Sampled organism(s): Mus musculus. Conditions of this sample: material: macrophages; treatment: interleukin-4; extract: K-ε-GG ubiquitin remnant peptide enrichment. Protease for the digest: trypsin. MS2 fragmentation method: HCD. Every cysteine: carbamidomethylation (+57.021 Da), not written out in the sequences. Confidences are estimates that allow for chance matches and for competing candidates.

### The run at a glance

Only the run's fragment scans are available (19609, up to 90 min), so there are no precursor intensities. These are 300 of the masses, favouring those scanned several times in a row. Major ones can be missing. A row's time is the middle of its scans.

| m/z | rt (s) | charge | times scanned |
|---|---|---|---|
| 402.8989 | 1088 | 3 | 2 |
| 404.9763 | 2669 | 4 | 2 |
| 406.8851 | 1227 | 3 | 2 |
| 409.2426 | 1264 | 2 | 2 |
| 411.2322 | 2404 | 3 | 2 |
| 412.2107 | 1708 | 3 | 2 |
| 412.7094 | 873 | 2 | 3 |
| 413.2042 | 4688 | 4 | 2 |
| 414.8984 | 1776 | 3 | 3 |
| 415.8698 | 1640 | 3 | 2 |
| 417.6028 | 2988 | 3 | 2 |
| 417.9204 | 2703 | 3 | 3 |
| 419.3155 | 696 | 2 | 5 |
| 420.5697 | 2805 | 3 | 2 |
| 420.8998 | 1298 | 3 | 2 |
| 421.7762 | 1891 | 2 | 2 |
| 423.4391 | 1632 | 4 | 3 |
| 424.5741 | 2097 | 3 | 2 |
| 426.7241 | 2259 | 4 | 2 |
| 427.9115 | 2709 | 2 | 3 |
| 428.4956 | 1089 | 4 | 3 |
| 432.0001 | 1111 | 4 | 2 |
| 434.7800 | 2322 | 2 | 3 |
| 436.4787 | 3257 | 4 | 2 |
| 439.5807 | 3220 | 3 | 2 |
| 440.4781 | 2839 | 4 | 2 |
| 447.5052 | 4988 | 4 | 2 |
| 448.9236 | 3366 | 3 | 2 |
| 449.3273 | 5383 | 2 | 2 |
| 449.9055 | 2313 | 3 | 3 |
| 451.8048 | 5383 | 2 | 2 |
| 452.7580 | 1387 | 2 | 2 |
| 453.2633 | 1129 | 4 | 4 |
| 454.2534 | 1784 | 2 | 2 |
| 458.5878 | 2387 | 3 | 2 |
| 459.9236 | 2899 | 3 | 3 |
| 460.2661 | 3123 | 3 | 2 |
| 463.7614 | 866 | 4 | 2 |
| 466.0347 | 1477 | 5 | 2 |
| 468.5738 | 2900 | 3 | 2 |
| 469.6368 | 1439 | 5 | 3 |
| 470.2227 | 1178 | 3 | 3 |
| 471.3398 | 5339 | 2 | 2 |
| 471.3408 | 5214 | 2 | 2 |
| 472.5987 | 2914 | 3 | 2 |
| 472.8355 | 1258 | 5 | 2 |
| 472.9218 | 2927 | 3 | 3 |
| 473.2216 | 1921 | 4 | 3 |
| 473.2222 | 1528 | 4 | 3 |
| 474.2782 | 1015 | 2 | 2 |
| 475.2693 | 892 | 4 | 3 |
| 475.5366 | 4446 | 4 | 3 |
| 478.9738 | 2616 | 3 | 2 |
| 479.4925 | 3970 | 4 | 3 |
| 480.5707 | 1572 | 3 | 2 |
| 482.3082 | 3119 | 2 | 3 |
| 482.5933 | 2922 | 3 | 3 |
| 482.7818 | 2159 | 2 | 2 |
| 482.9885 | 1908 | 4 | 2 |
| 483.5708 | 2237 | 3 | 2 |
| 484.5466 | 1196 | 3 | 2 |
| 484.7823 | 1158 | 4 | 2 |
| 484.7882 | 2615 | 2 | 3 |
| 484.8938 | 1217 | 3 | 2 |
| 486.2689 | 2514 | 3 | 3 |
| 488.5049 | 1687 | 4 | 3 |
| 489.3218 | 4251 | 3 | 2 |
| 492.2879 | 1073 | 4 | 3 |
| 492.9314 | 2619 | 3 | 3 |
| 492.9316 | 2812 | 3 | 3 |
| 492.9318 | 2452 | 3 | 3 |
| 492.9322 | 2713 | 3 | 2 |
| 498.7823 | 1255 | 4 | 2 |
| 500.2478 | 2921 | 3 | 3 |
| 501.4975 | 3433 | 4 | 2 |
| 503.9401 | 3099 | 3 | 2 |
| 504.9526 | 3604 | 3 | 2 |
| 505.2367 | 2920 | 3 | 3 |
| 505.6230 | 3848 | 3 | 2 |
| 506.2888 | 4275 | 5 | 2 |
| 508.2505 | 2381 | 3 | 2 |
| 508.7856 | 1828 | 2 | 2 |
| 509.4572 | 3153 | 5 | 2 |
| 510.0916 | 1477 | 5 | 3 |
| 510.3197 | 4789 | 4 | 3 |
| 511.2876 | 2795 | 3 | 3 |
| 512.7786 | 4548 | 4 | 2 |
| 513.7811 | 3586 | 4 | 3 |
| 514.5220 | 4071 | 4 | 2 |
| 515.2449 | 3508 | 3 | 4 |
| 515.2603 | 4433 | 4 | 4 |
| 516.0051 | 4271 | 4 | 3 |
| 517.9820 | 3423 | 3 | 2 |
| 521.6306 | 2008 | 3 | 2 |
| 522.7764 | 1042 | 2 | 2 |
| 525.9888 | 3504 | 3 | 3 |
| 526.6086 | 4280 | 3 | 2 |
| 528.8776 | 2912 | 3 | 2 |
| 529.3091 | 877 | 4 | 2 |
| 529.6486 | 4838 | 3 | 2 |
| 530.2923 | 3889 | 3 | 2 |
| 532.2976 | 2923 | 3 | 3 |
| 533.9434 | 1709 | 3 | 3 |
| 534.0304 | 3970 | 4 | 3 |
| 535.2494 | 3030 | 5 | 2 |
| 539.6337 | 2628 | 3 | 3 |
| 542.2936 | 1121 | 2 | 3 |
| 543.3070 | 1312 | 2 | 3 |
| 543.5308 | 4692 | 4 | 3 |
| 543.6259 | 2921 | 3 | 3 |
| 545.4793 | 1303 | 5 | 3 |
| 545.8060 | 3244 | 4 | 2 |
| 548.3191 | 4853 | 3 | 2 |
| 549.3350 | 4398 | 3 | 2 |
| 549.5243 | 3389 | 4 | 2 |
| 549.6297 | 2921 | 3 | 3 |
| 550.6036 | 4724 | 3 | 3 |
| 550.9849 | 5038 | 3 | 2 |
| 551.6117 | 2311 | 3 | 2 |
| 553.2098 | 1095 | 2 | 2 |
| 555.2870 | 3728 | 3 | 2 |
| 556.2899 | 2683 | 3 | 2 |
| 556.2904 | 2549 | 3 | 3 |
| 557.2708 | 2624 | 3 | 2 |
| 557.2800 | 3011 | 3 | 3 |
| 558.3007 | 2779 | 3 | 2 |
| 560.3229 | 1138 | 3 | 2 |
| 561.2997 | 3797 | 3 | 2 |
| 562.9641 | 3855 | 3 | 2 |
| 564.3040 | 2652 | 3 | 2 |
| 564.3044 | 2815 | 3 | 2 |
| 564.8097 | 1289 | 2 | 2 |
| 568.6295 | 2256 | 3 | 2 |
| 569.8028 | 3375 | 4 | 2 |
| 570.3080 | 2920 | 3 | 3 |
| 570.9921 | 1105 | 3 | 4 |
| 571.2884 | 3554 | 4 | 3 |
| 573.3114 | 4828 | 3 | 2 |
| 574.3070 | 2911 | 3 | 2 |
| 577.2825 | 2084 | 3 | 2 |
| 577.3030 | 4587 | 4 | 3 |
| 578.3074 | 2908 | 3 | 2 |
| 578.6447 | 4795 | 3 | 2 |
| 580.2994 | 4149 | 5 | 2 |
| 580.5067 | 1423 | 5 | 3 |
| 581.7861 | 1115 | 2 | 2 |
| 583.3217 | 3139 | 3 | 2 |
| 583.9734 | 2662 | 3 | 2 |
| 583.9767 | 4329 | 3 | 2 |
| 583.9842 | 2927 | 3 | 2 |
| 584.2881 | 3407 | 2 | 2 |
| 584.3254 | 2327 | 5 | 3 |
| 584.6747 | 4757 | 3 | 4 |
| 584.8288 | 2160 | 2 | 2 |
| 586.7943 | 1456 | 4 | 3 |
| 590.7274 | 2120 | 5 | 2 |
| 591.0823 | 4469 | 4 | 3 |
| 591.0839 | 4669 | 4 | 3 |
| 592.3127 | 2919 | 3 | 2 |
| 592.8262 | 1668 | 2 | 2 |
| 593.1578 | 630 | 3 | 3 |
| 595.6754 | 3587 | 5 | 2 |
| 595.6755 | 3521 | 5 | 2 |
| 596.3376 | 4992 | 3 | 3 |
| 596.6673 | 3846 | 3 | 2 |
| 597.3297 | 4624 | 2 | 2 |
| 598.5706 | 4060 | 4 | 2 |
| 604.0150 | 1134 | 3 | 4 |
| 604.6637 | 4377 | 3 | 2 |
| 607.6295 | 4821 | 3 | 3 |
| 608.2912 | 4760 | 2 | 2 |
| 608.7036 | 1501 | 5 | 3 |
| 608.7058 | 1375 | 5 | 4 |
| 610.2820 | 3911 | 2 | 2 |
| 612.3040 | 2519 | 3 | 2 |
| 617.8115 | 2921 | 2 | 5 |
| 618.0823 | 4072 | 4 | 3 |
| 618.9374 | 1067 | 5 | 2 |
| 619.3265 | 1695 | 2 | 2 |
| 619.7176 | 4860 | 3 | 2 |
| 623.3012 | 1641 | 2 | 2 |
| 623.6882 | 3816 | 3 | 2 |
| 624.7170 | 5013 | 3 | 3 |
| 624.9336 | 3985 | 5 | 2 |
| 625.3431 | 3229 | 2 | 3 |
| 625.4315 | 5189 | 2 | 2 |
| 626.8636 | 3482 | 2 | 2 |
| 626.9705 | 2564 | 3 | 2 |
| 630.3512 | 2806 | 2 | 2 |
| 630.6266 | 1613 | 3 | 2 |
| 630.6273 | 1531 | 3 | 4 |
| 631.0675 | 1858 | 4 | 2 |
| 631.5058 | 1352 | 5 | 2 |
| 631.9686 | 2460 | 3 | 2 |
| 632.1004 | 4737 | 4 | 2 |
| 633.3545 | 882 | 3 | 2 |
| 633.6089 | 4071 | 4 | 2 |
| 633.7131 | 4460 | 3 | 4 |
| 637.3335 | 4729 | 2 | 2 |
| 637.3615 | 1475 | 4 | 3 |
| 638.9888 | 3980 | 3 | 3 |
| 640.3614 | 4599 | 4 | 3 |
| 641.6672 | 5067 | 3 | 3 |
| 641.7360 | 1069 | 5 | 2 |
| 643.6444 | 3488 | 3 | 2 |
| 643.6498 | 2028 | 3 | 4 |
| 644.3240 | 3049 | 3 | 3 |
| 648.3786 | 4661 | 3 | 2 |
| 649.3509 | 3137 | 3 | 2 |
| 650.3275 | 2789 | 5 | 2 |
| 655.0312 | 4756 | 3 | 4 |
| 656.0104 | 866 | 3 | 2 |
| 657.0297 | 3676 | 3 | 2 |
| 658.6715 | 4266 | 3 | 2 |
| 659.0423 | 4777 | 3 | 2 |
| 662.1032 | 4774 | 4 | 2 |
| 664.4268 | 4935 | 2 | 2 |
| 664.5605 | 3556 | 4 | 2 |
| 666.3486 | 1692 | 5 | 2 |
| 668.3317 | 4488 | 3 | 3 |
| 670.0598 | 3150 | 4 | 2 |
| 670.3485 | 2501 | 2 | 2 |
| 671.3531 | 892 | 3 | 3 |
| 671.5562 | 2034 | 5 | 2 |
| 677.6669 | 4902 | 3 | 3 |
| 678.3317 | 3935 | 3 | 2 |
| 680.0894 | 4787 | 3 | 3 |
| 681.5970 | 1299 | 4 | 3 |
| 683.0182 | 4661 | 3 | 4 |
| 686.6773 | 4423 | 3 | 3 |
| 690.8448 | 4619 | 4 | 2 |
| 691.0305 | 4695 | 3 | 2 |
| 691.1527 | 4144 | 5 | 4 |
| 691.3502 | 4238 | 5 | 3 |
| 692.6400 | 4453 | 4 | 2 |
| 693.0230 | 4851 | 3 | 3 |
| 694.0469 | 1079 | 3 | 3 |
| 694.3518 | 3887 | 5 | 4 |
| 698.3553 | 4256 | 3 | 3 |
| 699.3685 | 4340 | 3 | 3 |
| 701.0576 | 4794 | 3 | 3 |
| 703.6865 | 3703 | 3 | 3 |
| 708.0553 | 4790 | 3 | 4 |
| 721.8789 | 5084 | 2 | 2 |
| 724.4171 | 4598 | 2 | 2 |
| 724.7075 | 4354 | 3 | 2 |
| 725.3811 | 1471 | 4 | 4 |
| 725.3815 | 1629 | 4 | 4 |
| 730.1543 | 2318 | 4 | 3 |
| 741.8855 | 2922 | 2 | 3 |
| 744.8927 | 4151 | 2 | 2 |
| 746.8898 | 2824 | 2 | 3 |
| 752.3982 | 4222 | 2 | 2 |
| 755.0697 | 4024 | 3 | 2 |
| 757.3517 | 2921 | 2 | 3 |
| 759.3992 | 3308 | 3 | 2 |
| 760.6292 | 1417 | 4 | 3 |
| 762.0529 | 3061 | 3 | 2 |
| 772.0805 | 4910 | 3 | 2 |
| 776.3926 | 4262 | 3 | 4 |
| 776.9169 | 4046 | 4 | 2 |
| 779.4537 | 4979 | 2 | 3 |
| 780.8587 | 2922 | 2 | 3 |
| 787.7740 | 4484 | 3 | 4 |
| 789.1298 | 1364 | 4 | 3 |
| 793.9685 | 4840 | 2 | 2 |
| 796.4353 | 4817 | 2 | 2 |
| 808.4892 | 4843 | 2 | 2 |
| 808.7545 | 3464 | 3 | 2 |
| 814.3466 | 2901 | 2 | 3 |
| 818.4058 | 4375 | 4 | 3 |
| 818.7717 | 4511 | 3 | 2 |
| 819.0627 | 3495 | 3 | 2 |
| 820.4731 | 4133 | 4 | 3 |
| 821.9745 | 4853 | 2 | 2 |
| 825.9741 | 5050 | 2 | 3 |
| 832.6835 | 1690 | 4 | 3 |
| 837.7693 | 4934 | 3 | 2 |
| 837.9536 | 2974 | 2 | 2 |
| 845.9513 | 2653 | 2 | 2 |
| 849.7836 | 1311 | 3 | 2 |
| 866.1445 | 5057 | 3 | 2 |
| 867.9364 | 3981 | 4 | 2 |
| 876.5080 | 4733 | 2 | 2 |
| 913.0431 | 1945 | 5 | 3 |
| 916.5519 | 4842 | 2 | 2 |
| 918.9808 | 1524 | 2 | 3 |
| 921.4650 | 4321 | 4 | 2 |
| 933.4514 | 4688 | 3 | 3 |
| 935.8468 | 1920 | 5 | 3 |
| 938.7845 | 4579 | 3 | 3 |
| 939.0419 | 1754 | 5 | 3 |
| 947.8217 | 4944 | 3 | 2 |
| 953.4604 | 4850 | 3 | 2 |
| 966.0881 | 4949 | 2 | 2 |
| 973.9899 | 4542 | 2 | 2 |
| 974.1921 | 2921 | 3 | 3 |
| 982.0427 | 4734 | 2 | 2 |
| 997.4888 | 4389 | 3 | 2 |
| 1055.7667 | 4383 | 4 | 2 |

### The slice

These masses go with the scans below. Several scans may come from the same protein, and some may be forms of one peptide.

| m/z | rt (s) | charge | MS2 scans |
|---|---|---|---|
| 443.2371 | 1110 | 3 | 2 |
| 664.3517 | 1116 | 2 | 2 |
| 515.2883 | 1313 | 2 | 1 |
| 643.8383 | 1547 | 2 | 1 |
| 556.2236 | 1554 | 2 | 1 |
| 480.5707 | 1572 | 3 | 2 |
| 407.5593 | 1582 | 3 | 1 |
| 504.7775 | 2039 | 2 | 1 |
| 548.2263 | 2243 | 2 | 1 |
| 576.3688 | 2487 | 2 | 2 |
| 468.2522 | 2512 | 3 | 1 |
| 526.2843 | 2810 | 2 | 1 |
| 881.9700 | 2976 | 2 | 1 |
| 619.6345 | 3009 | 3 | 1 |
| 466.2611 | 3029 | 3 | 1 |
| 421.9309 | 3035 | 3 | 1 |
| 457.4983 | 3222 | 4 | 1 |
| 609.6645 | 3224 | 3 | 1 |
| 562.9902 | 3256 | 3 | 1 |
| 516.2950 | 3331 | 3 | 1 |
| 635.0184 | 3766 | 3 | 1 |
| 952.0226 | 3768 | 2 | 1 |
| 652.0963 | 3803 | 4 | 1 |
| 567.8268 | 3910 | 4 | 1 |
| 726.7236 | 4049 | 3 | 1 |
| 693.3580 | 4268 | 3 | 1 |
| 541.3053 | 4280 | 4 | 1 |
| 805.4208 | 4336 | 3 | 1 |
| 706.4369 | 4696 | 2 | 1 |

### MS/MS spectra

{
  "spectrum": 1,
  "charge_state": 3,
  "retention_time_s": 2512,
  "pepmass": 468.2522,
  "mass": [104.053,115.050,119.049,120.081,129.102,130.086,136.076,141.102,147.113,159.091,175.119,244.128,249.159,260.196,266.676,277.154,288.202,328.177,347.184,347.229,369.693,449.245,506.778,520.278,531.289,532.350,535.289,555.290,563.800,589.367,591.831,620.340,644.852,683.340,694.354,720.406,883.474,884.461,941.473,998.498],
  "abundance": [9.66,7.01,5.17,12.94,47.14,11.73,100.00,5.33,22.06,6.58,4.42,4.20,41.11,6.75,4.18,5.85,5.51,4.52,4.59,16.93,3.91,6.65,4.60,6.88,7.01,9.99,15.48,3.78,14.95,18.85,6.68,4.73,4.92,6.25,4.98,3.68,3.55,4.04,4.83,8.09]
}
Potential peptides:
  YIKDYMK(gg)SLK | 99%
Fragment assignments: imm. M (104.05) | y(1)-18 (129.10) | y(1)-17 (130.09) | imm. Y (136.08) | y(1) (147.11) | internal KD (244.13) | a(2) (249.16) | y(2) (260.20) | b(2) (277.15) | y(3) (347.23) | b(4) (520.28) | y(8)-17(2+) (555.29) | y(8)(2+) (563.80) | y(4) (589.37) | y(9)(2+) (620.34) | b(5) (683.34) | y(5) (720.41) | y(6) (883.47) | y(7) (998.50)

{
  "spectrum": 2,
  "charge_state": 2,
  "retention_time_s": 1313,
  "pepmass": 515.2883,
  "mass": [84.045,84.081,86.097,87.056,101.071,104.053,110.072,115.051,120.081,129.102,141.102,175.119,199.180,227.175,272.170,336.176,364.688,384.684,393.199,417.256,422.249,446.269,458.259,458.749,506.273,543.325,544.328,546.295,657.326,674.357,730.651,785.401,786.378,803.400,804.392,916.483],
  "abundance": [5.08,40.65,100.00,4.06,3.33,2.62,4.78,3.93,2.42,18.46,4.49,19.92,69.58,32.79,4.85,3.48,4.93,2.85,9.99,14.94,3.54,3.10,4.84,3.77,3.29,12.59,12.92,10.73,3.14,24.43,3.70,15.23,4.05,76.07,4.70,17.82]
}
Potential peptides:
  LLEQEK(gg)R | 98%
Fragment assignments: imm. E-18 (84.05) | imm. L/I (86.10) | imm. Q (101.07) | y(1) (175.12) | a(2) (199.18) | b(2) (227.18) | y(5)-18(2+) (393.20) | y(2) (417.26) | y(6)(2+) (458.75) | y(3) (546.30) | y(4)-17 (657.33) | y(4) (674.36) | y(5)-17 (786.38) | y(5) (803.40) | y(6) (916.48)

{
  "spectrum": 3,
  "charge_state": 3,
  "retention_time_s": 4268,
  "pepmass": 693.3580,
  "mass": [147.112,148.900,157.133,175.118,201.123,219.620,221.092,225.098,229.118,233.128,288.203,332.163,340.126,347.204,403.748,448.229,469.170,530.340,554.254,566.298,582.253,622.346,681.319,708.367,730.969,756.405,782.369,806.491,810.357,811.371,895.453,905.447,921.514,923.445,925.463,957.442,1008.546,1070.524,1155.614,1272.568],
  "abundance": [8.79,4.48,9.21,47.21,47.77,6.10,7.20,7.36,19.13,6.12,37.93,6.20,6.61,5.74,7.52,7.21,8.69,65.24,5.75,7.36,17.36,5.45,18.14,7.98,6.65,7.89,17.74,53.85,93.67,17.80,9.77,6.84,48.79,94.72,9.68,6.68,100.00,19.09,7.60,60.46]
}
Potential peptides:
  DLISHDELFSDIYK(gg)IR | 99%
Fragment assignments: y(1) (175.12) | a(2) (201.12) | internal SH (225.10) | b(2) (229.12) | y(2) (288.20) | b(6)-18(2+) (332.16) | internal SHD (340.13) | y(4)(2+) (347.20) | y(5)(2+) (403.75) | internal SHDE (469.17) | y(3) (530.34) | b(5) (566.30) | b(6) (681.32) | a(7) (782.37) | y(5) (806.49) | b(7) (810.36) | a(8) (895.45) | b(8)-18 (905.45) | y(6) (921.51) | b(8) (923.45) | y(14)(2+) (925.46) | y(7) (1008.55) | b(9) (1070.52) | y(8) (1155.61) | b(11) (1272.57)

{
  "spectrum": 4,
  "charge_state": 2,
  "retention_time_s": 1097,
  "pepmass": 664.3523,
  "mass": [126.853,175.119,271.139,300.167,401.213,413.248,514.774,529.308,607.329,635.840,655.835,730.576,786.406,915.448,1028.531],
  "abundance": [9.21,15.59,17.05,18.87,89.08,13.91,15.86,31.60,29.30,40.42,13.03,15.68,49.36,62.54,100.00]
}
Potential peptides:
  GK(gg)LEEQKPER | 99%
Fragment assignments: y(1) (175.12) | b(2) (300.17) | y(3) (401.21) | b(3) (413.25) | y(8)(2+) (514.77) | y(4) (529.31) | y(9)(2+) (635.84) | p-17(2+) (655.84) | y(6) (786.41) | y(7) (915.45) | y(8) (1028.53)

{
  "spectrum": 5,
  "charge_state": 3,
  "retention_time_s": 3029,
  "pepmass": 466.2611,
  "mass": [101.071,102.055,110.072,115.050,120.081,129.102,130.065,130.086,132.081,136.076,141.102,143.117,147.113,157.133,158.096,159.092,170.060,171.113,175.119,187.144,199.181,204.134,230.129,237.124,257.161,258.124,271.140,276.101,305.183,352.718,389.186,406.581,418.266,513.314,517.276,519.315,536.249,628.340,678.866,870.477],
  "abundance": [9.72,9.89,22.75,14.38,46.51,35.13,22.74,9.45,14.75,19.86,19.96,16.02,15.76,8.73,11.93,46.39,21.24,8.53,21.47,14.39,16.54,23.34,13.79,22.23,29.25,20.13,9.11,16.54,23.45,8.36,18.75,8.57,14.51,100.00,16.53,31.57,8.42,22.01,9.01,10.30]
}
Potential peptides:
  WAVGIK(gg)DPQIR | 99%
Fragment assignments: imm. Q (101.07) | imm. W (159.09) | y(1) (175.12) | a(2) (230.13) | y(4)(2+) (257.16) | b(2) (258.12) | y(4) (513.31) | y(5) (628.34) | y(6) (870.48)

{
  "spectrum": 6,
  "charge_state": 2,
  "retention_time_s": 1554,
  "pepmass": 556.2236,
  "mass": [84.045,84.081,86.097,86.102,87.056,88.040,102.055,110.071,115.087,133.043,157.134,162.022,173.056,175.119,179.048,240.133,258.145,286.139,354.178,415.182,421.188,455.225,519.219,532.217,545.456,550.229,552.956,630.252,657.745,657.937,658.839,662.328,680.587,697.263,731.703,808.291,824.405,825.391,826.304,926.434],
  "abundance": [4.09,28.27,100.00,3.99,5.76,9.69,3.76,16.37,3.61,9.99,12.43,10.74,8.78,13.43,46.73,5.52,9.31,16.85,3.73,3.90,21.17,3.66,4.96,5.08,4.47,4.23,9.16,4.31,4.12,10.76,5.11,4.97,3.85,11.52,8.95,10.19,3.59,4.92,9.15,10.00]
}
Potential peptides:
  DGLEM(ox)EK(gg)C | 99%
Fragment assignments: imm. E-18 (84.05) | imm. L/I (86.10) | a(1) (88.04) | imm. E (102.06) | imm. C(cam) (133.04) | b(2) (173.06) | y(1) (179.05) | a(3) (258.15) | b(3) (286.14) | b(4) (415.18) | y(2) (421.19) | internal M(ox)EK(gg) (519.22) | y(3)-18 (532.22) | y(3) (550.23) | y(4) (697.26) | y(5)-18 (808.29) | y(5) (826.30)

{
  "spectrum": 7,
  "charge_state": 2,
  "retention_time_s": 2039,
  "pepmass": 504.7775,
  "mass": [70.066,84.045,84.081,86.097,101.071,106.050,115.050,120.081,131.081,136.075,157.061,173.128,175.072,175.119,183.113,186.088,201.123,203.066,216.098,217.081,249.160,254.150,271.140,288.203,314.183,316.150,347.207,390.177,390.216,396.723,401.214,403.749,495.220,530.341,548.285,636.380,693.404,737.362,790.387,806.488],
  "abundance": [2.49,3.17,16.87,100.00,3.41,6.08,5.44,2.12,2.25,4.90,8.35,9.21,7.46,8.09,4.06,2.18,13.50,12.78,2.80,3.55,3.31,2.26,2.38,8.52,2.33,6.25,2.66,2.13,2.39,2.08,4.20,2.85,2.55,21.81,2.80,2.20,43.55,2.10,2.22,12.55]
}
Relative to scan 3, the neutral mass is about 1069.51 Da lighter. Shared peaks include scan 3's y(1), y(2), y(3), y(4)(2+), y(5) and y(5)(2+).
Potential peptides:
  SDIYK(gg)IR | 99%
Fragment assignments: imm. L/I (86.10) | imm. Y (136.08) | a(2) (175.07) | y(1) (175.12) | b(2) (203.07) | y(2) (288.20) | b(3) (316.15) | y(4)(2+) (347.21) | y(5)(2+) (403.75) | y(3) (530.34) | y(4) (693.40) | y(5) (806.49)

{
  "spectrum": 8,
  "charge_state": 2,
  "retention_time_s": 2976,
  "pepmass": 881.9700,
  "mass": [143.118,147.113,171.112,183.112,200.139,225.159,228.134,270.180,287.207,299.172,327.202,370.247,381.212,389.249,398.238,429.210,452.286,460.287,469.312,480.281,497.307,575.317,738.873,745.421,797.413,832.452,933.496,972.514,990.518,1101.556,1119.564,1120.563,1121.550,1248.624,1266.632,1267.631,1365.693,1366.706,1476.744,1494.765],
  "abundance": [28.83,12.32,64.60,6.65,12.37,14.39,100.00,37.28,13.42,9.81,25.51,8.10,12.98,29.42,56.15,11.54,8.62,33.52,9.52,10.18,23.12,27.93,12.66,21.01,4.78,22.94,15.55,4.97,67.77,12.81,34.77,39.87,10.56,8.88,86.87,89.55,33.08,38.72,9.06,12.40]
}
Potential peptides:
  AVVQVFEGTSGIDAK(gg)K | 99%
Fragment assignments: a(2) (143.12) | y(1) (147.11) | b(2) (171.11) | internal VQ-28 (200.14) | internal VQ (228.13) | b(3) (270.18) | internal VVQ (327.20) | a(4) (370.25) | b(4)-17 (381.21) | y(2) (389.25) | b(4) (398.24) | internal DAK(gg) (429.21) | y(3) (460.29) | a(5) (469.31) | b(5)-17 (480.28) | b(5) (497.31) | y(4) (575.32) | y(13)-17(2+) (738.87) | y(6) (745.42) | y(7) (832.45) | y(8) (933.50) | y(9)-18 (972.51) | y(9) (990.52) | y(10)-18 (1101.56) | y(10) (1119.56) | y(10) 13C (1120.56) | y(11)-18 (1248.62) | y(11) (1266.63) | y(11) 13C (1267.63) | y(12) (1365.69) | y(12) 13C (1366.71)

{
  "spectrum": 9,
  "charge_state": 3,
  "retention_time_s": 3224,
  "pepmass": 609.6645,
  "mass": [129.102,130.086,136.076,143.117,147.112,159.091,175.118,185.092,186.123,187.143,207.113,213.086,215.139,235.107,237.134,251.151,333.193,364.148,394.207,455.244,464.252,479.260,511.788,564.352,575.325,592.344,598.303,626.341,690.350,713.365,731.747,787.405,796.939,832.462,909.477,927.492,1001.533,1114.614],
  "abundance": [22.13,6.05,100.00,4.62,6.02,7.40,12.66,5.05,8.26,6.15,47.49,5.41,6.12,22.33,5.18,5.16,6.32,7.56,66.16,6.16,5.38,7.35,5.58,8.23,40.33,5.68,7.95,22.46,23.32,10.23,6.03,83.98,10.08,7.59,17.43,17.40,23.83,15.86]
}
Potential peptides:
  YAEIVHLTLPDGTK(gg)R | 99%
Fragment assignments: imm. Y (136.08) | y(1) (175.12) | internal PD-28 (185.09) | internal LT-28 (187.14) | a(2) (207.11) | internal PD (213.09) | internal LT (215.14) | b(2) (235.11) | internal VH (237.13) | internal HL (251.15) | b(3) (364.15) | y(6)(2+) (394.21) | b(8)-18(2+) (455.24) | b(8)(2+) (464.25) | internal EIVH (479.26) | b(9)-18(2+) (511.79) | y(4) (575.33) | y(10)(2+) (626.34) | y(5) (690.35) | b(6) (713.37) | y(6) (787.41) | y(13)(2+) (796.94) | y(14)(2+) (832.46) | b(8)-18 (909.48) | b(8) (927.49) | y(8) (1001.53) | y(9) (1114.61)

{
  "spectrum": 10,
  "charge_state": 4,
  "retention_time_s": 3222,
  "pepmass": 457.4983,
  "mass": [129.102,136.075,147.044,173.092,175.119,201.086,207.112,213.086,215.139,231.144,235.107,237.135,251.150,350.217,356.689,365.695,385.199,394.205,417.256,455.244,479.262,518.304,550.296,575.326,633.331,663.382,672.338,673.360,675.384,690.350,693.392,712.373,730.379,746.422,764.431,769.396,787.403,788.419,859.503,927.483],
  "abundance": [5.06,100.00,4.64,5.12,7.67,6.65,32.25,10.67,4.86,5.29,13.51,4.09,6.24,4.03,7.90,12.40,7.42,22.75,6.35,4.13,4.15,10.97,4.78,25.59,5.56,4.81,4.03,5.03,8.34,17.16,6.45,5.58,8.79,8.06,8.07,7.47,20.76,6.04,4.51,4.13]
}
The same neutral mass as scan 9, in a different charge state and at about the same time. Shared peaks include that scan's b(2), b(8), y(1), y(4), y(5), y(6) and y(6)(2+).
Potential peptides:
  YAEIVHLTLPDGTK(gg)R | 99%
Fragment assignments: imm. Y (136.08) | internal AE-28 (173.09) | y(1) (175.12) | internal AE (201.09) | a(2) (207.11) | internal PD (213.09) | internal LT (215.14) | b(2) (235.11) | internal VH (237.14) | internal HL (251.15) | internal IVH (350.22) | y(6)-18(2+) (385.20) | y(6)(2+) (394.21) | y(2) (417.26) | b(8)-18(2+) (455.24) | internal EIVH (479.26) | y(3) (518.30) | y(4) (575.33) | y(5)-18 (672.34) | y(5) (690.35) | y(6)-18 (769.40) | y(6) (787.40) | y(13)-17(2+) (788.42) | b(8) (927.48)

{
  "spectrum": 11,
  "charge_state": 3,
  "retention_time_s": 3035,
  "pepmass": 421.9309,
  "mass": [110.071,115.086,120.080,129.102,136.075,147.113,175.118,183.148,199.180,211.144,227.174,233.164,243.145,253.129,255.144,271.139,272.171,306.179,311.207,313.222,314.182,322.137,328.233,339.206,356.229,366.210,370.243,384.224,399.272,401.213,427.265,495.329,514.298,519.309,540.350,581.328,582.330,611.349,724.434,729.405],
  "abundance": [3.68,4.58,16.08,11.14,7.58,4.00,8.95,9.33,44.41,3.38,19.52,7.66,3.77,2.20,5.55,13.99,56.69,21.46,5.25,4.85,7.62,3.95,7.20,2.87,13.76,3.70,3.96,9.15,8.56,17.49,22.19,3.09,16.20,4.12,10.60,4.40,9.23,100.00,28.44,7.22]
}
Potential peptides:
  ILAK(gg)LPIEPR | 99%
Fragment assignments: y(1) (175.12) | internal LP-28 (183.15) | a(2) (199.18) | internal LP (211.14) | b(2) (227.17) | y(2)-17 (255.14) | y(2) (272.17) | y(5)(2+) (306.18) | internal AK(gg) (314.18) | internal K(gg)L-28 (328.23) | internal K(gg)L (356.23) | y(3) (401.21) | internal LAK(gg) (427.27) | y(4) (514.30) | y(8)(2+) (519.31) | b(4) (540.35) | y(5) (611.35) | y(6) (724.43)

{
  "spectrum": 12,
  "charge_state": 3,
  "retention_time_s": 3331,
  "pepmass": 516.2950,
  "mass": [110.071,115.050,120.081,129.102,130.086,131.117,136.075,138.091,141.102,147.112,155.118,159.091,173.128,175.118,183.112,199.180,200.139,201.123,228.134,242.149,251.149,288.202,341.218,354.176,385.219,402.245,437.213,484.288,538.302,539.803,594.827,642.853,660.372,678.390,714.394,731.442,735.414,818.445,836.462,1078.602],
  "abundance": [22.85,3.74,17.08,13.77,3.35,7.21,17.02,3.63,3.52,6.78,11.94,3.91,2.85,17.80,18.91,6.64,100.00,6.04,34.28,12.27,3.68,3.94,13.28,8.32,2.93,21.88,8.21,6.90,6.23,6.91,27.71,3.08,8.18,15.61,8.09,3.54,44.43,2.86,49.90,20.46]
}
Potential peptides:
  NLIQK(gg)TGYLNLR | 99%
Fragment assignments: imm. Y (136.08) | y(1) (175.12) | a(2) (200.14) | b(2) (228.13) | internal IQ (242.15) | y(2) (288.20) | b(3) (341.22) | y(3)-17 (385.22) | y(3) (402.25) | internal IQK(gg) (484.29) | y(8)(2+) (539.80) | y(9)-18(2+) (594.83) | y(10)(2+) (660.37) | y(5) (678.39) | y(6) (735.41) | y(7)-18 (818.45) | y(7) (836.46) | y(8) (1078.60)

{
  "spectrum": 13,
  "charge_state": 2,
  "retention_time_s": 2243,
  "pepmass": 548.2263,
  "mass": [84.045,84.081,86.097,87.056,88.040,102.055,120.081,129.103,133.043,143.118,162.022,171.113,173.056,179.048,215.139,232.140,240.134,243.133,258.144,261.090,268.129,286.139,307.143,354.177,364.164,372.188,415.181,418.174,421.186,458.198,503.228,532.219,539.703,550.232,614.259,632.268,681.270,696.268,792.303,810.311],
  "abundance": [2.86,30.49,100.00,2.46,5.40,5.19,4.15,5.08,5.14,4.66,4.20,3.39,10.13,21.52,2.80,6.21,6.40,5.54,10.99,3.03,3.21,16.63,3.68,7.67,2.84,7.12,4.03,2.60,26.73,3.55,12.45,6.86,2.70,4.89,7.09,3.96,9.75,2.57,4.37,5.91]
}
Relative to scan 6, the neutral mass is about 15.99 Da lighter. The peaks in common include that scan's b(2), b(3), b(4), y(1), y(2) and y(3). Moved by the same mass: that scan's y(4) to 681.27, y(5) to 810.31.
Potential peptides:
  DGLEMEK(gg)C | 99%
Fragment assignments: imm. E-18 (84.05) | imm. L/I (86.10) | a(1) (88.04) | imm. E (102.06) | imm. C(cam) (133.04) | internal GL-28 (143.12) | internal GL (171.11) | b(2) (173.06) | y(1) (179.05) | internal LE-28 (215.14) | internal LE (243.13) | a(3) (258.14) | internal EM (261.09) | b(3)-18 (268.13) | b(3) (286.14) | internal EK(gg)-18 (354.18) | internal EK(gg) (372.19) | b(4) (415.18) | y(2) (421.19) | internal MEK(gg) (503.23) | y(3)-18 (532.22) | y(3) (550.23) | internal EMEK(gg) (632.27) | y(4) (681.27) | y(5)-18 (792.30) | y(5) (810.31)

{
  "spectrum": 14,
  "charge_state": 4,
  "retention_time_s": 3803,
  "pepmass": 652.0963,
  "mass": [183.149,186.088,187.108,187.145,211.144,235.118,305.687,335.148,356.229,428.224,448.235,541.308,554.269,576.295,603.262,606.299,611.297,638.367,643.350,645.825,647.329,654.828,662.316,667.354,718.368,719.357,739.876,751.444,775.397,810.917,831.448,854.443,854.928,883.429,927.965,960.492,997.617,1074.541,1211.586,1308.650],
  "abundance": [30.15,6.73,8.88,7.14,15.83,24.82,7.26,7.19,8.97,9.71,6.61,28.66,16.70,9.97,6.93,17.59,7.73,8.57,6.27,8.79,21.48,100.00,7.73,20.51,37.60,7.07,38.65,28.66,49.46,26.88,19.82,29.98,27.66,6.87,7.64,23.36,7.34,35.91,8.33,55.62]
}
Potential peptides:
  GQK(gg)IPIFSAAGLPHNEIAAQICR | 99%
Fragment assignments: internal IP-28 (183.15) | b(2) (186.09) | internal IP (211.14) | internal PH (235.12) | y(2) (335.15) | internal K(gg)I (356.23) | b(3) (428.22) | y(3) (448.24) | b(4) (541.31) | y(4) (576.30) | y(10)(2+) (606.30) | b(5) (638.37) | y(11)-18(2+) (645.83) | y(5) (647.33) | y(11)(2+) (654.83) | y(6) (718.37) | y(13)(2+) (739.88) | b(6) (751.44) | y(14)(2+) (775.40) | y(15)(2+) (810.92) | y(7) (831.45) | y(16)(2+) (854.44) | y(17)(2+) (927.97) | y(8) (960.49) | y(9) (1074.54) | y(10) (1211.59) | y(11) (1308.65)

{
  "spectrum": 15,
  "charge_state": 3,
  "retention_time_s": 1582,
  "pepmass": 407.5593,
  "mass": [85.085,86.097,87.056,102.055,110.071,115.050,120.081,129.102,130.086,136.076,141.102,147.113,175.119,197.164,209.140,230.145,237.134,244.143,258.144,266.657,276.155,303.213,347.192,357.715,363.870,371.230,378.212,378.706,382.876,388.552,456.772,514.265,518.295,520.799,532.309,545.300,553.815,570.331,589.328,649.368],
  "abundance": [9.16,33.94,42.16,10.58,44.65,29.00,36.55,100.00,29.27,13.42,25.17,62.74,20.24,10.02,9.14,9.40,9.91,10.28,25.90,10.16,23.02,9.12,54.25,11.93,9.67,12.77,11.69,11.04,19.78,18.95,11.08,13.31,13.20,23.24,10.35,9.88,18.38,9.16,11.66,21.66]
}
Potential peptides:
  KLEFNK(gg)AEK | 99%
Fragment assignments: imm. L/I (86.10) | imm. N (87.06) | imm. E (102.06) | imm. F (120.08) | y(1)-18 (129.10) | y(1)-17 (130.09) | y(1) (147.11) | y(2)-18 (258.14) | y(2) (276.16) | y(3) (347.19) | b(3) (371.23) | b(4) (518.30) | y(4) (589.33)

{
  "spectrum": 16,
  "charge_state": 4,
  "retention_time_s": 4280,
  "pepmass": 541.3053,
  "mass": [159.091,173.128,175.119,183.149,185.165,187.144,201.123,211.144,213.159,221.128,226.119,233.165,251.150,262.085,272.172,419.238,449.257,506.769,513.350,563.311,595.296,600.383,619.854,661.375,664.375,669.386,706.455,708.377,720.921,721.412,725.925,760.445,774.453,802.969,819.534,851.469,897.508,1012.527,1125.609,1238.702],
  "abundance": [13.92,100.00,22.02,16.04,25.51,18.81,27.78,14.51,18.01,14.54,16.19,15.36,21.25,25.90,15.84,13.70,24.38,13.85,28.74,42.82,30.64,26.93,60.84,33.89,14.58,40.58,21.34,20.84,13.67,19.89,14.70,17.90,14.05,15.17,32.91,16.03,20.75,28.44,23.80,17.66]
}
Potential peptides:
  TVSGVNGPLVILDHVK(gg)FPR | 99%
Fragment assignments: a(2) (173.13) | y(1) (175.12) | internal PL-28 (183.15) | internal LV-28 (185.17) | b(2) (201.12) | internal PL (211.14) | internal LV (213.16) | y(4)(3+) (221.13) | y(2) (272.17) | y(3) (419.24) | y(6)(2+) (449.26) | y(7)(2+) (506.77) | y(8)(2+) (563.31) | y(9)(2+) (619.85) | y(4) (661.38) | y(10)(2+) (669.39) | y(11)(2+) (725.93) | y(5) (760.45) | y(12)(2+) (774.45) | y(13)(2+) (802.97) | y(14)-17(2+) (851.47) | y(6) (897.51) | y(7) (1012.53) | y(8) (1125.61) | y(9) (1238.70)

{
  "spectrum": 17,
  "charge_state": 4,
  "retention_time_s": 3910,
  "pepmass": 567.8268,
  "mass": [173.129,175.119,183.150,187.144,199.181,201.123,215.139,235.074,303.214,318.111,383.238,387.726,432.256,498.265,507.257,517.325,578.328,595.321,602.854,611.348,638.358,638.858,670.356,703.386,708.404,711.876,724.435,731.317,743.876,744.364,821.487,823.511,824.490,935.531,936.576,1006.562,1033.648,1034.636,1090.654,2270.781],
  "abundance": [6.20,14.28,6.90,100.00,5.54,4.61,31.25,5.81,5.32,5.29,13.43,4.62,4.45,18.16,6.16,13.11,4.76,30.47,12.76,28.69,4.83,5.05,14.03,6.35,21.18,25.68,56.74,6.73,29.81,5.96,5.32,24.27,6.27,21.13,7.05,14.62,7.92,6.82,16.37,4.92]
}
Potential peptides:
  LTYK(gg)TVSGVNGPLVILDHVK at M+1 | 99%
Fragment assignments: internal TV-28 (173.13) | a(2) (187.14) | internal TV (201.12) | b(2) (215.14) | y(3) (383.24) | y(4) (498.27) | internal TYK(gg) (507.26) | y(9)(2+) (517.33) | y(11)(2+) (602.85) | y(5) (611.35) | b(5)-18 (703.39) | y(6) (724.44) | y(7) (823.51) | y(16)(2+) (824.49) | y(8) (936.58) | y(9) (1033.65) | y(10) (1090.65)

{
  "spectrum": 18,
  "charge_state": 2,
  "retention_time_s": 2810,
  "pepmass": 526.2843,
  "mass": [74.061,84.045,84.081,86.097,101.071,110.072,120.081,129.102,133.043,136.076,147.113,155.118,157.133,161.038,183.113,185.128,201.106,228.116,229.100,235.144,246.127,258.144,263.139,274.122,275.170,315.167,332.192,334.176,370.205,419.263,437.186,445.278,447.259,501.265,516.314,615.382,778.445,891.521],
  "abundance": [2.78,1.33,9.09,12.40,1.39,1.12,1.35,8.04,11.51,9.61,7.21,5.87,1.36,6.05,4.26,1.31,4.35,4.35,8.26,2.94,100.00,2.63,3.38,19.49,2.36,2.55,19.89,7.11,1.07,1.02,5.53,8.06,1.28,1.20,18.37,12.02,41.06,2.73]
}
Potential peptides:
  ICYAINLGK | 35%
Fragment assignments: imm. K-17 (84.08) | imm. L/I (86.10) | y(1)-18 (129.10) | imm. C(cam) (133.04) | imm. Y (136.08) | y(1) (147.11) | internal AI-28 (157.13) | internal AI (185.13) | a(2) (246.13) | b(2) (274.12) | b(3) (437.19) | y(6) (615.38) | y(7) (778.45)

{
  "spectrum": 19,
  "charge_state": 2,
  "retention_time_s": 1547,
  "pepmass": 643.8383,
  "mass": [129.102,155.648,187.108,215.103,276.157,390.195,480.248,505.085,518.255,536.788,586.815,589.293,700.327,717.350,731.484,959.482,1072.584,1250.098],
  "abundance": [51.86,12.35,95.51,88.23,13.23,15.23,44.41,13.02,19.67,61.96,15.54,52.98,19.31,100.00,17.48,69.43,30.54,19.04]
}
Potential peptides:
  DVIK(gg)QAQNEK | 99%
Fragment assignments: y(1)-18 (129.10) | a(2) (187.11) | b(2) (215.10) | y(2) (276.16) | y(3) (390.20) | y(7)(2+) (480.25) | y(4) (518.26) | y(8)(2+) (536.79) | y(5) (589.29) | y(6)-17 (700.33) | y(6) (717.35) | y(7) (959.48) | y(8) (1072.58)

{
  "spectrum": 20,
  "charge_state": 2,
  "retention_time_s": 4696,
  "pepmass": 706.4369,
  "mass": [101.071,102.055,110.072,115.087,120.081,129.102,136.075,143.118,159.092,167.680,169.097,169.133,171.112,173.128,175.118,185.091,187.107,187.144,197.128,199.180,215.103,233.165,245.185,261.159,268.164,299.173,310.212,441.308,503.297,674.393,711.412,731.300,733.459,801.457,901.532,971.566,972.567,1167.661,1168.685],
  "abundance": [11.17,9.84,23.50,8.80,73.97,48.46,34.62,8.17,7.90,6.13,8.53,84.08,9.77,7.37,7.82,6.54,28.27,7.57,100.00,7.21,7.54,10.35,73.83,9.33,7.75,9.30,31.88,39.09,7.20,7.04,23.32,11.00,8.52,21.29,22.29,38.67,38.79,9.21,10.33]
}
Potential peptides: no peptide assigned

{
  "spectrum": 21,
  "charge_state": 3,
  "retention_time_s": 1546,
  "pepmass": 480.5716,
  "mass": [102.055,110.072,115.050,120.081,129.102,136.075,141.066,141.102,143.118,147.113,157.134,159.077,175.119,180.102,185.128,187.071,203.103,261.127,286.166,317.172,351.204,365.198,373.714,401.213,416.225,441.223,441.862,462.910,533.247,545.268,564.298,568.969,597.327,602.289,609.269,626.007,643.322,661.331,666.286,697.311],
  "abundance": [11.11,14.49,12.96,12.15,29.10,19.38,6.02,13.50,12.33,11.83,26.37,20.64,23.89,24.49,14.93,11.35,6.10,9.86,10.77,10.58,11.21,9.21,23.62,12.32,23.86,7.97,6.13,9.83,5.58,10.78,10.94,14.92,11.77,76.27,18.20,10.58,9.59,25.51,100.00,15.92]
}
Potential peptides:
  LM(ox)K(gg)SAIGEGM(ox)TR | 90%
Fragment assignments: imm. E (102.06) | y(1) (175.12) | y(3)-18(2+) (203.10) | b(2) (261.13) | internal K(gg)SA (401.21) | b(7)(2+) (416.23) | y(5)-64 (545.27) | y(6)-64 (602.29) | y(5) (609.27) | b(5)-18 (643.32) | b(5) (661.33) | y(6) (666.29)

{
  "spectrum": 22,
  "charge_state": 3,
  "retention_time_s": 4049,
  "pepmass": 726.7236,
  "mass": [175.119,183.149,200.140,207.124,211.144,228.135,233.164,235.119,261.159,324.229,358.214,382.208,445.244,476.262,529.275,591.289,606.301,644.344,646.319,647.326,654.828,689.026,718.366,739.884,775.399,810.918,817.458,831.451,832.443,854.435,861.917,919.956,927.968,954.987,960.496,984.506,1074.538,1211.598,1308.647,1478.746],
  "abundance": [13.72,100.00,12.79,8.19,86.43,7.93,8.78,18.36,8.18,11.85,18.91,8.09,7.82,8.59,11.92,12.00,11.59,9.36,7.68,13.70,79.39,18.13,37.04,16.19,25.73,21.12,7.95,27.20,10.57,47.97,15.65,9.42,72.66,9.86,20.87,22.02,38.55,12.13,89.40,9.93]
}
Against scan 14, this peptide measures about 427.21 Da lighter. Shared peaks include that scan's y(10)(2+), y(11), y(11)(2+), y(13)(2+), y(14)(2+), y(15)(2+), y(16)(2+) and y(17)(2+). Shifted by that mass: scan 14's b(6) to 324.23 (b(3) here).
Potential peptides:
  IPIFSAAGLPHNEIAAQICR | 99%
Fragment assignments: y(1) (175.12) | a(2) (183.15) | internal PH-28 (207.12) | b(2) (211.14) | internal IF-28 (233.16) | internal PH (235.12) | internal IF (261.16) | b(3) (324.23) | internal PIF (358.21) | internal PIFS (445.24) | internal PHNEI (591.29) | y(10)(2+) (606.30) | y(11)-17(2+) (646.32) | y(5) (647.33) | y(11)(2+) (654.83) | y(19)(3+) (689.03) | y(6) (718.37) | y(13)(2+) (739.88) | y(14)(2+) (775.40) | y(15)(2+) (810.92) | y(7) (831.45) | y(16)(2+) (854.44) | y(17)(2+) (927.97) | y(8) (960.50) | y(18)(2+) (984.51) | y(9) (1074.54) | y(10) (1211.60) | y(11) (1308.65) | y(13) (1478.75)

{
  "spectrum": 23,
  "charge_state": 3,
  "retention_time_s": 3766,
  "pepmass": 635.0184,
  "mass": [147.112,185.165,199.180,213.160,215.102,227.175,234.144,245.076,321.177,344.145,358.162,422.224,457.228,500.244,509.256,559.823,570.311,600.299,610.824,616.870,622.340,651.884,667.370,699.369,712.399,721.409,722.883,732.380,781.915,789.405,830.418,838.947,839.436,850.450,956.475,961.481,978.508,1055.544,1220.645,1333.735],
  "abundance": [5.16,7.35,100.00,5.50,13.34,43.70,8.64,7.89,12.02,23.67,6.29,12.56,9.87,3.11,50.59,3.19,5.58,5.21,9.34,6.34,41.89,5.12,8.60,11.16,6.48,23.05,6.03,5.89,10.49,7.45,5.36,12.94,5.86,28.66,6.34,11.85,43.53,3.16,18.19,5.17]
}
Potential peptides:
  IIVDELK(gg)QEVISTSSK | 99%
Fragment assignments: y(1) (147.11) | internal IV-28 (185.17) | a(2) (199.18) | internal IV (213.16) | internal VD (215.10) | b(2) (227.18) | y(2) (234.14) | internal DE (245.08) | y(3) (321.18) | internal VDE (344.15) | internal DEL (358.16) | y(4) (422.22) | internal IVDE (457.23) | internal K(gg)QE (500.24) | y(5) (509.26) | b(5) (570.31) | internal DELK(gg) (600.30) | y(10)(2+) (610.82) | y(6) (622.34) | y(11)(2+) (667.37) | y(7) (721.41) | y(12)-18(2+) (722.88) | y(13)(2+) (789.41) | y(14)-17(2+) (830.42) | y(8) (850.45) | y(9)-17 (961.48) | y(9) (978.51) | y(10) (1220.65) | y(11) (1333.74)

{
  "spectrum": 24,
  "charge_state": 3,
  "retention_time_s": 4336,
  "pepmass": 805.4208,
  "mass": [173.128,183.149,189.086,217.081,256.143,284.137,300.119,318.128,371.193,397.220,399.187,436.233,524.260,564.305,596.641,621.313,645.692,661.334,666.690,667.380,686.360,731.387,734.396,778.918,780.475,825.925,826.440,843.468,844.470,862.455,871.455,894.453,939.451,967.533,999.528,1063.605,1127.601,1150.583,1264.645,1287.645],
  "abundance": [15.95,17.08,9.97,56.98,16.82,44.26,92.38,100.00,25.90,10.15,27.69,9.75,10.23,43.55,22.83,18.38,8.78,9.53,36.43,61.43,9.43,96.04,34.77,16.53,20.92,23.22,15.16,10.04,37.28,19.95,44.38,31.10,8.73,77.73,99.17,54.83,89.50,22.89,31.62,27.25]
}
Potential peptides: unassigned

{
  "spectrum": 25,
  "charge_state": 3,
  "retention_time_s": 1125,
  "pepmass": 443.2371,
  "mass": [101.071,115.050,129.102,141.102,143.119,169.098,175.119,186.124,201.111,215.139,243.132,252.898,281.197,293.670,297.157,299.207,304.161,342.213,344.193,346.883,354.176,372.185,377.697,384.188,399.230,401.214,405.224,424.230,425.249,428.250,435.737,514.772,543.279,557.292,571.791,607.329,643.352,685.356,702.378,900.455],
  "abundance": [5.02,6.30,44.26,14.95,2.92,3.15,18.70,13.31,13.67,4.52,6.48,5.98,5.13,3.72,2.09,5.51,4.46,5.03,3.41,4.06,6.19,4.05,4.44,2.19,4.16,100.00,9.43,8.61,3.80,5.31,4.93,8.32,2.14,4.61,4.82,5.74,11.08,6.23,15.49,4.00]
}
Potential peptides:
  GKLEEQK(gg)PER | 99%
Fragment assignments: imm. Q (101.07) | b(3)-18(2+) (141.10) | b(2)-17 (169.10) | y(1) (175.12) | b(2) (186.12) | y(3)(2+) (201.11) | internal LE-28 (215.14) | internal LE (243.13) | b(3)-18 (281.20) | b(3) (299.21) | y(2) (304.16) | y(5)-17(2+) (377.70) | y(3)-17 (384.19) | y(3) (401.21) | y(9)(3+) (424.23) | b(4) (428.25) | b(5) (557.29) | y(8)(2+) (571.79) | y(4) (643.35) | b(6) (685.36) | y(6) (900.46)

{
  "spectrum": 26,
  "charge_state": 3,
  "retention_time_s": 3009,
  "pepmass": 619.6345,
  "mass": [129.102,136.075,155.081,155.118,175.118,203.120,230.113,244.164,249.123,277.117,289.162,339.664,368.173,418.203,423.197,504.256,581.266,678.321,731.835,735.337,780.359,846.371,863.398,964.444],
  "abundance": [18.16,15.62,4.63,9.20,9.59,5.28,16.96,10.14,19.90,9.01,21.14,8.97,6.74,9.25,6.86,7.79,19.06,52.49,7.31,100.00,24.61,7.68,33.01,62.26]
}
Potential peptides:
  FEK(gg)NFITQGPYENR | 99%
Fragment assignments: imm. Y (136.08) | internal GP (155.08) | y(1) (175.12) | internal TQ (230.11) | a(2) (249.12) | b(2) (277.12) | y(2) (289.16) | y(5)(2+) (339.66) | y(6)(2+) (368.17) | y(3) (418.20) | y(7)-18(2+) (423.20) | internal K(gg)NF (504.26) | y(4) (581.27) | y(5) (678.32) | y(6) (735.34) | b(5) (780.36) | y(7)-17 (846.37) | y(7) (863.40) | y(8) (964.44)

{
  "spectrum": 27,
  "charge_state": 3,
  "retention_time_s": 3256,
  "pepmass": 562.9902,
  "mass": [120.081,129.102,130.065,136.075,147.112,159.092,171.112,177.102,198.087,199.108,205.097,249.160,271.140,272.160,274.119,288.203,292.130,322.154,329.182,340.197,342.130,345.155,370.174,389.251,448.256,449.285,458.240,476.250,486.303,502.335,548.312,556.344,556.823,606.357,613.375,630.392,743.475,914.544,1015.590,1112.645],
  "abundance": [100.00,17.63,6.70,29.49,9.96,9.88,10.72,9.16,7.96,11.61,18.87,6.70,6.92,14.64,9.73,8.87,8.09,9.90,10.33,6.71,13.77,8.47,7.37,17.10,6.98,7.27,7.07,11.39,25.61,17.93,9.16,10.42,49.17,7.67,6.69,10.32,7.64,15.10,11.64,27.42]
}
Potential peptides:
  FGSALVPTGNLQLK(gg)K | 99%
Fragment assignments: imm. F (120.08) | y(1)-18 (129.10) | y(1) (147.11) | internal PT-28 (171.11) | a(2) (177.10) | internal PT (199.11) | b(2) (205.10) | internal SAL (272.16) | b(3)-18 (274.12) | b(3) (292.13) | internal GSAL (329.18) | b(4)-18 (345.16) | internal PTGN (370.17) | y(2) (389.25) | a(5) (448.26) | b(5)-18 (458.24) | b(5) (476.25) | y(3) (502.34) | y(9)-17(2+) (548.31) | y(9)(2+) (556.82) | y(10)(2+) (606.36) | y(4)-17 (613.38) | y(4) (630.39) | y(5) (743.48) | y(7) (914.54) | y(8) (1015.59) | y(9) (1112.65)

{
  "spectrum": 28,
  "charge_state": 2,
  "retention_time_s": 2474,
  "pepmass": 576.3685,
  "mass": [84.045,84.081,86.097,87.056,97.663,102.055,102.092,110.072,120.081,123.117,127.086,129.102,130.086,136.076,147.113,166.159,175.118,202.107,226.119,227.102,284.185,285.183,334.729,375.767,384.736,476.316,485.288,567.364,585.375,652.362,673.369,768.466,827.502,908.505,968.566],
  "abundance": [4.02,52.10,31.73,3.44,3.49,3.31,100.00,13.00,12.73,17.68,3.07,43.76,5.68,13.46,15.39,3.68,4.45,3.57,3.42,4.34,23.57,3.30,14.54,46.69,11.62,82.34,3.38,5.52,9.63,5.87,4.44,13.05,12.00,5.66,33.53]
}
Potential peptides: no reliable match

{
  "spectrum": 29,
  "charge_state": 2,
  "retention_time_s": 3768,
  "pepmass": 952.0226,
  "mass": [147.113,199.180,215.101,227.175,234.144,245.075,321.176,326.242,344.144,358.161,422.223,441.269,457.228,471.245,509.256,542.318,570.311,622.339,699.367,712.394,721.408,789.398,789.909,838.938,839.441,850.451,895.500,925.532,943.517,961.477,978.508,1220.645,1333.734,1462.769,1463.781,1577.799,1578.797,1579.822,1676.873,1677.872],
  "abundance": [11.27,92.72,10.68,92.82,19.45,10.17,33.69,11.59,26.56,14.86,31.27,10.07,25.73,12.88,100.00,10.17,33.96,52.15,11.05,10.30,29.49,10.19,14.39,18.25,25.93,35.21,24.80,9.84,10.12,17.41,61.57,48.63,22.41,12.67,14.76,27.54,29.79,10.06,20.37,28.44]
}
The same neutral mass as scan 23, in a different charge state and at about the same time. Shared peaks include scan 23's y(5), y(6), y(7), y(8), y(9), y(10), y(11) and y(13)(2+).
Potential peptides:
  IIVDELK(gg)QEVISTSSK | 99%
Fragment assignments: y(1) (147.11) | a(2) (199.18) | internal VD (215.10) | b(2) (227.18) | y(2) (234.14) | internal DE (245.08) | y(3) (321.18) | b(3) (326.24) | internal VDE (344.14) | internal DEL (358.16) | y(4) (422.22) | b(4) (441.27) | internal IVDE (457.23) | y(5) (509.26) | a(5) (542.32) | b(5) (570.31) | y(6) (622.34) | y(7) (721.41) | y(13)(2+) (789.40) | y(14)(2+) (838.94) | y(14)(2+) 13C (839.44) | y(8) (850.45) | b(7) (925.53) | y(9)-17 (961.48) | y(9) (978.51) | y(10) (1220.65) | y(11) (1333.73) | y(12) (1462.77) | y(12) 13C (1463.78) | y(13) (1577.80) | y(13) 13C (1578.80) | y(14) (1676.87) | y(14) 13C (1677.87)

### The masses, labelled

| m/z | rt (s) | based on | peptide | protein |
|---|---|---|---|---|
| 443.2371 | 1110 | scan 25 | GKLEEQK(gg)PER | Tpt1 |
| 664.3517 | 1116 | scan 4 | GK(gg)LEEQKPER | Tpt1 |
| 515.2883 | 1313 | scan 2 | LLEQEK(gg)R | Kcnn4 |
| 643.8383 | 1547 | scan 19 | DVIK(gg)QAQNEK | Wrnip1 |
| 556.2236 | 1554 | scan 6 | DGLEM(ox)EK(gg)C | Tpt1 |
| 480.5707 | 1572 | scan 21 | LM(ox)K(gg)SAIGEGM(ox)TR | Atp6v1b2 (or a close relative) |
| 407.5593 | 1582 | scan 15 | KLEFNK(gg)AEK | Kcnn4 |
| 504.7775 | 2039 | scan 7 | SDIYK(gg)IR | Tpt1 |
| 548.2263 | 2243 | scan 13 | DGLEMEK(gg)C | Tpt1 |
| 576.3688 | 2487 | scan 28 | unknown | - |
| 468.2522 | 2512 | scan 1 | YIKDYMK(gg)SLK | Tpt1 |
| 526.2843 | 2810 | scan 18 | ICYAINLGK (only a guess) | Appl2, if the peptide is right |
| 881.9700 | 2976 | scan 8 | AVVQVFEGTSGIDAK(gg)K | Atp6v1b2 |
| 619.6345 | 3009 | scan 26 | FEK(gg)NFITQGPYENR | Atp6v1b2 (or a close relative) |
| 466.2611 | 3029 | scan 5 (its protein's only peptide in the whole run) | WAVGIK(gg)DPQIR | Kdm2a (rests on one peptide) |
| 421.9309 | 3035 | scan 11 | ILAK(gg)LPIEPR | Dhx9 |
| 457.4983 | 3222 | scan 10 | YAEIVHLTLPDGTK(gg)R | Atp6v1b2 |
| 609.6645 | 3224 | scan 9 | YAEIVHLTLPDGTK(gg)R | Atp6v1b2 |
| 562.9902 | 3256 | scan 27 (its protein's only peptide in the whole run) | FGSALVPTGNLQLK(gg)K | Qtrt1 (rests on one peptide) |
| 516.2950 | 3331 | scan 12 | NLIQK(gg)TGYLNLR | Appl2 |
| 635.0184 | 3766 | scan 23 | IIVDELK(gg)QEVISTSSK | Rack1 |
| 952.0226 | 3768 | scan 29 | IIVDELK(gg)QEVISTSSK | Rack1 |
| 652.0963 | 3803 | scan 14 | GQK(gg)IPIFSAAGLPHNEIAAQICR | Atp6v1b2 (or a close relative) |
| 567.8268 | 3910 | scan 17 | LTYK(gg)TVSGVNGPLVILDHVK at M+1 | Atp6v1b2 |
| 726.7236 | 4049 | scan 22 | IPIFSAAGLPHNEIAAQICR | Atp6v1b2 (or a close relative) |
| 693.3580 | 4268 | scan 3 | DLISHDELFSDIYK(gg)IR | Tpt1 |
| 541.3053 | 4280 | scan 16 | TVSGVNGPLVILDHVK(gg)FPR | Atp6v1b2 |
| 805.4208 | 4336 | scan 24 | unknown | - |
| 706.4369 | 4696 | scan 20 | unknown | - |

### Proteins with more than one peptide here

- Scans 1, 3, 4, 6, 7, 13 and 25: 5 peptides of Translationally-controlled tumor protein (Tpt1, P63028). These scans cover residues 6-21, 91-110 and 165-172 of its 172 residues.
- Scans 2 and 15: 2 peptides of Intermediate conductance calcium-activated potassium channel protein 4 (Kcnn4, O89109). These scans cover residues 18-24 and 286-294 of its 425 residues.
- Scans 8, 9, 10, 14, 16, 17, 21, 22 and 26: 8 peptides of V-type proton ATPase subunit B, brain isoform (Atp6v1b2, P62814). These scans cover residues 45-82, 94-109, 186-208, 401-412 and 458-471 of its 511 residues. 4 of the peptides could also come from a close relative.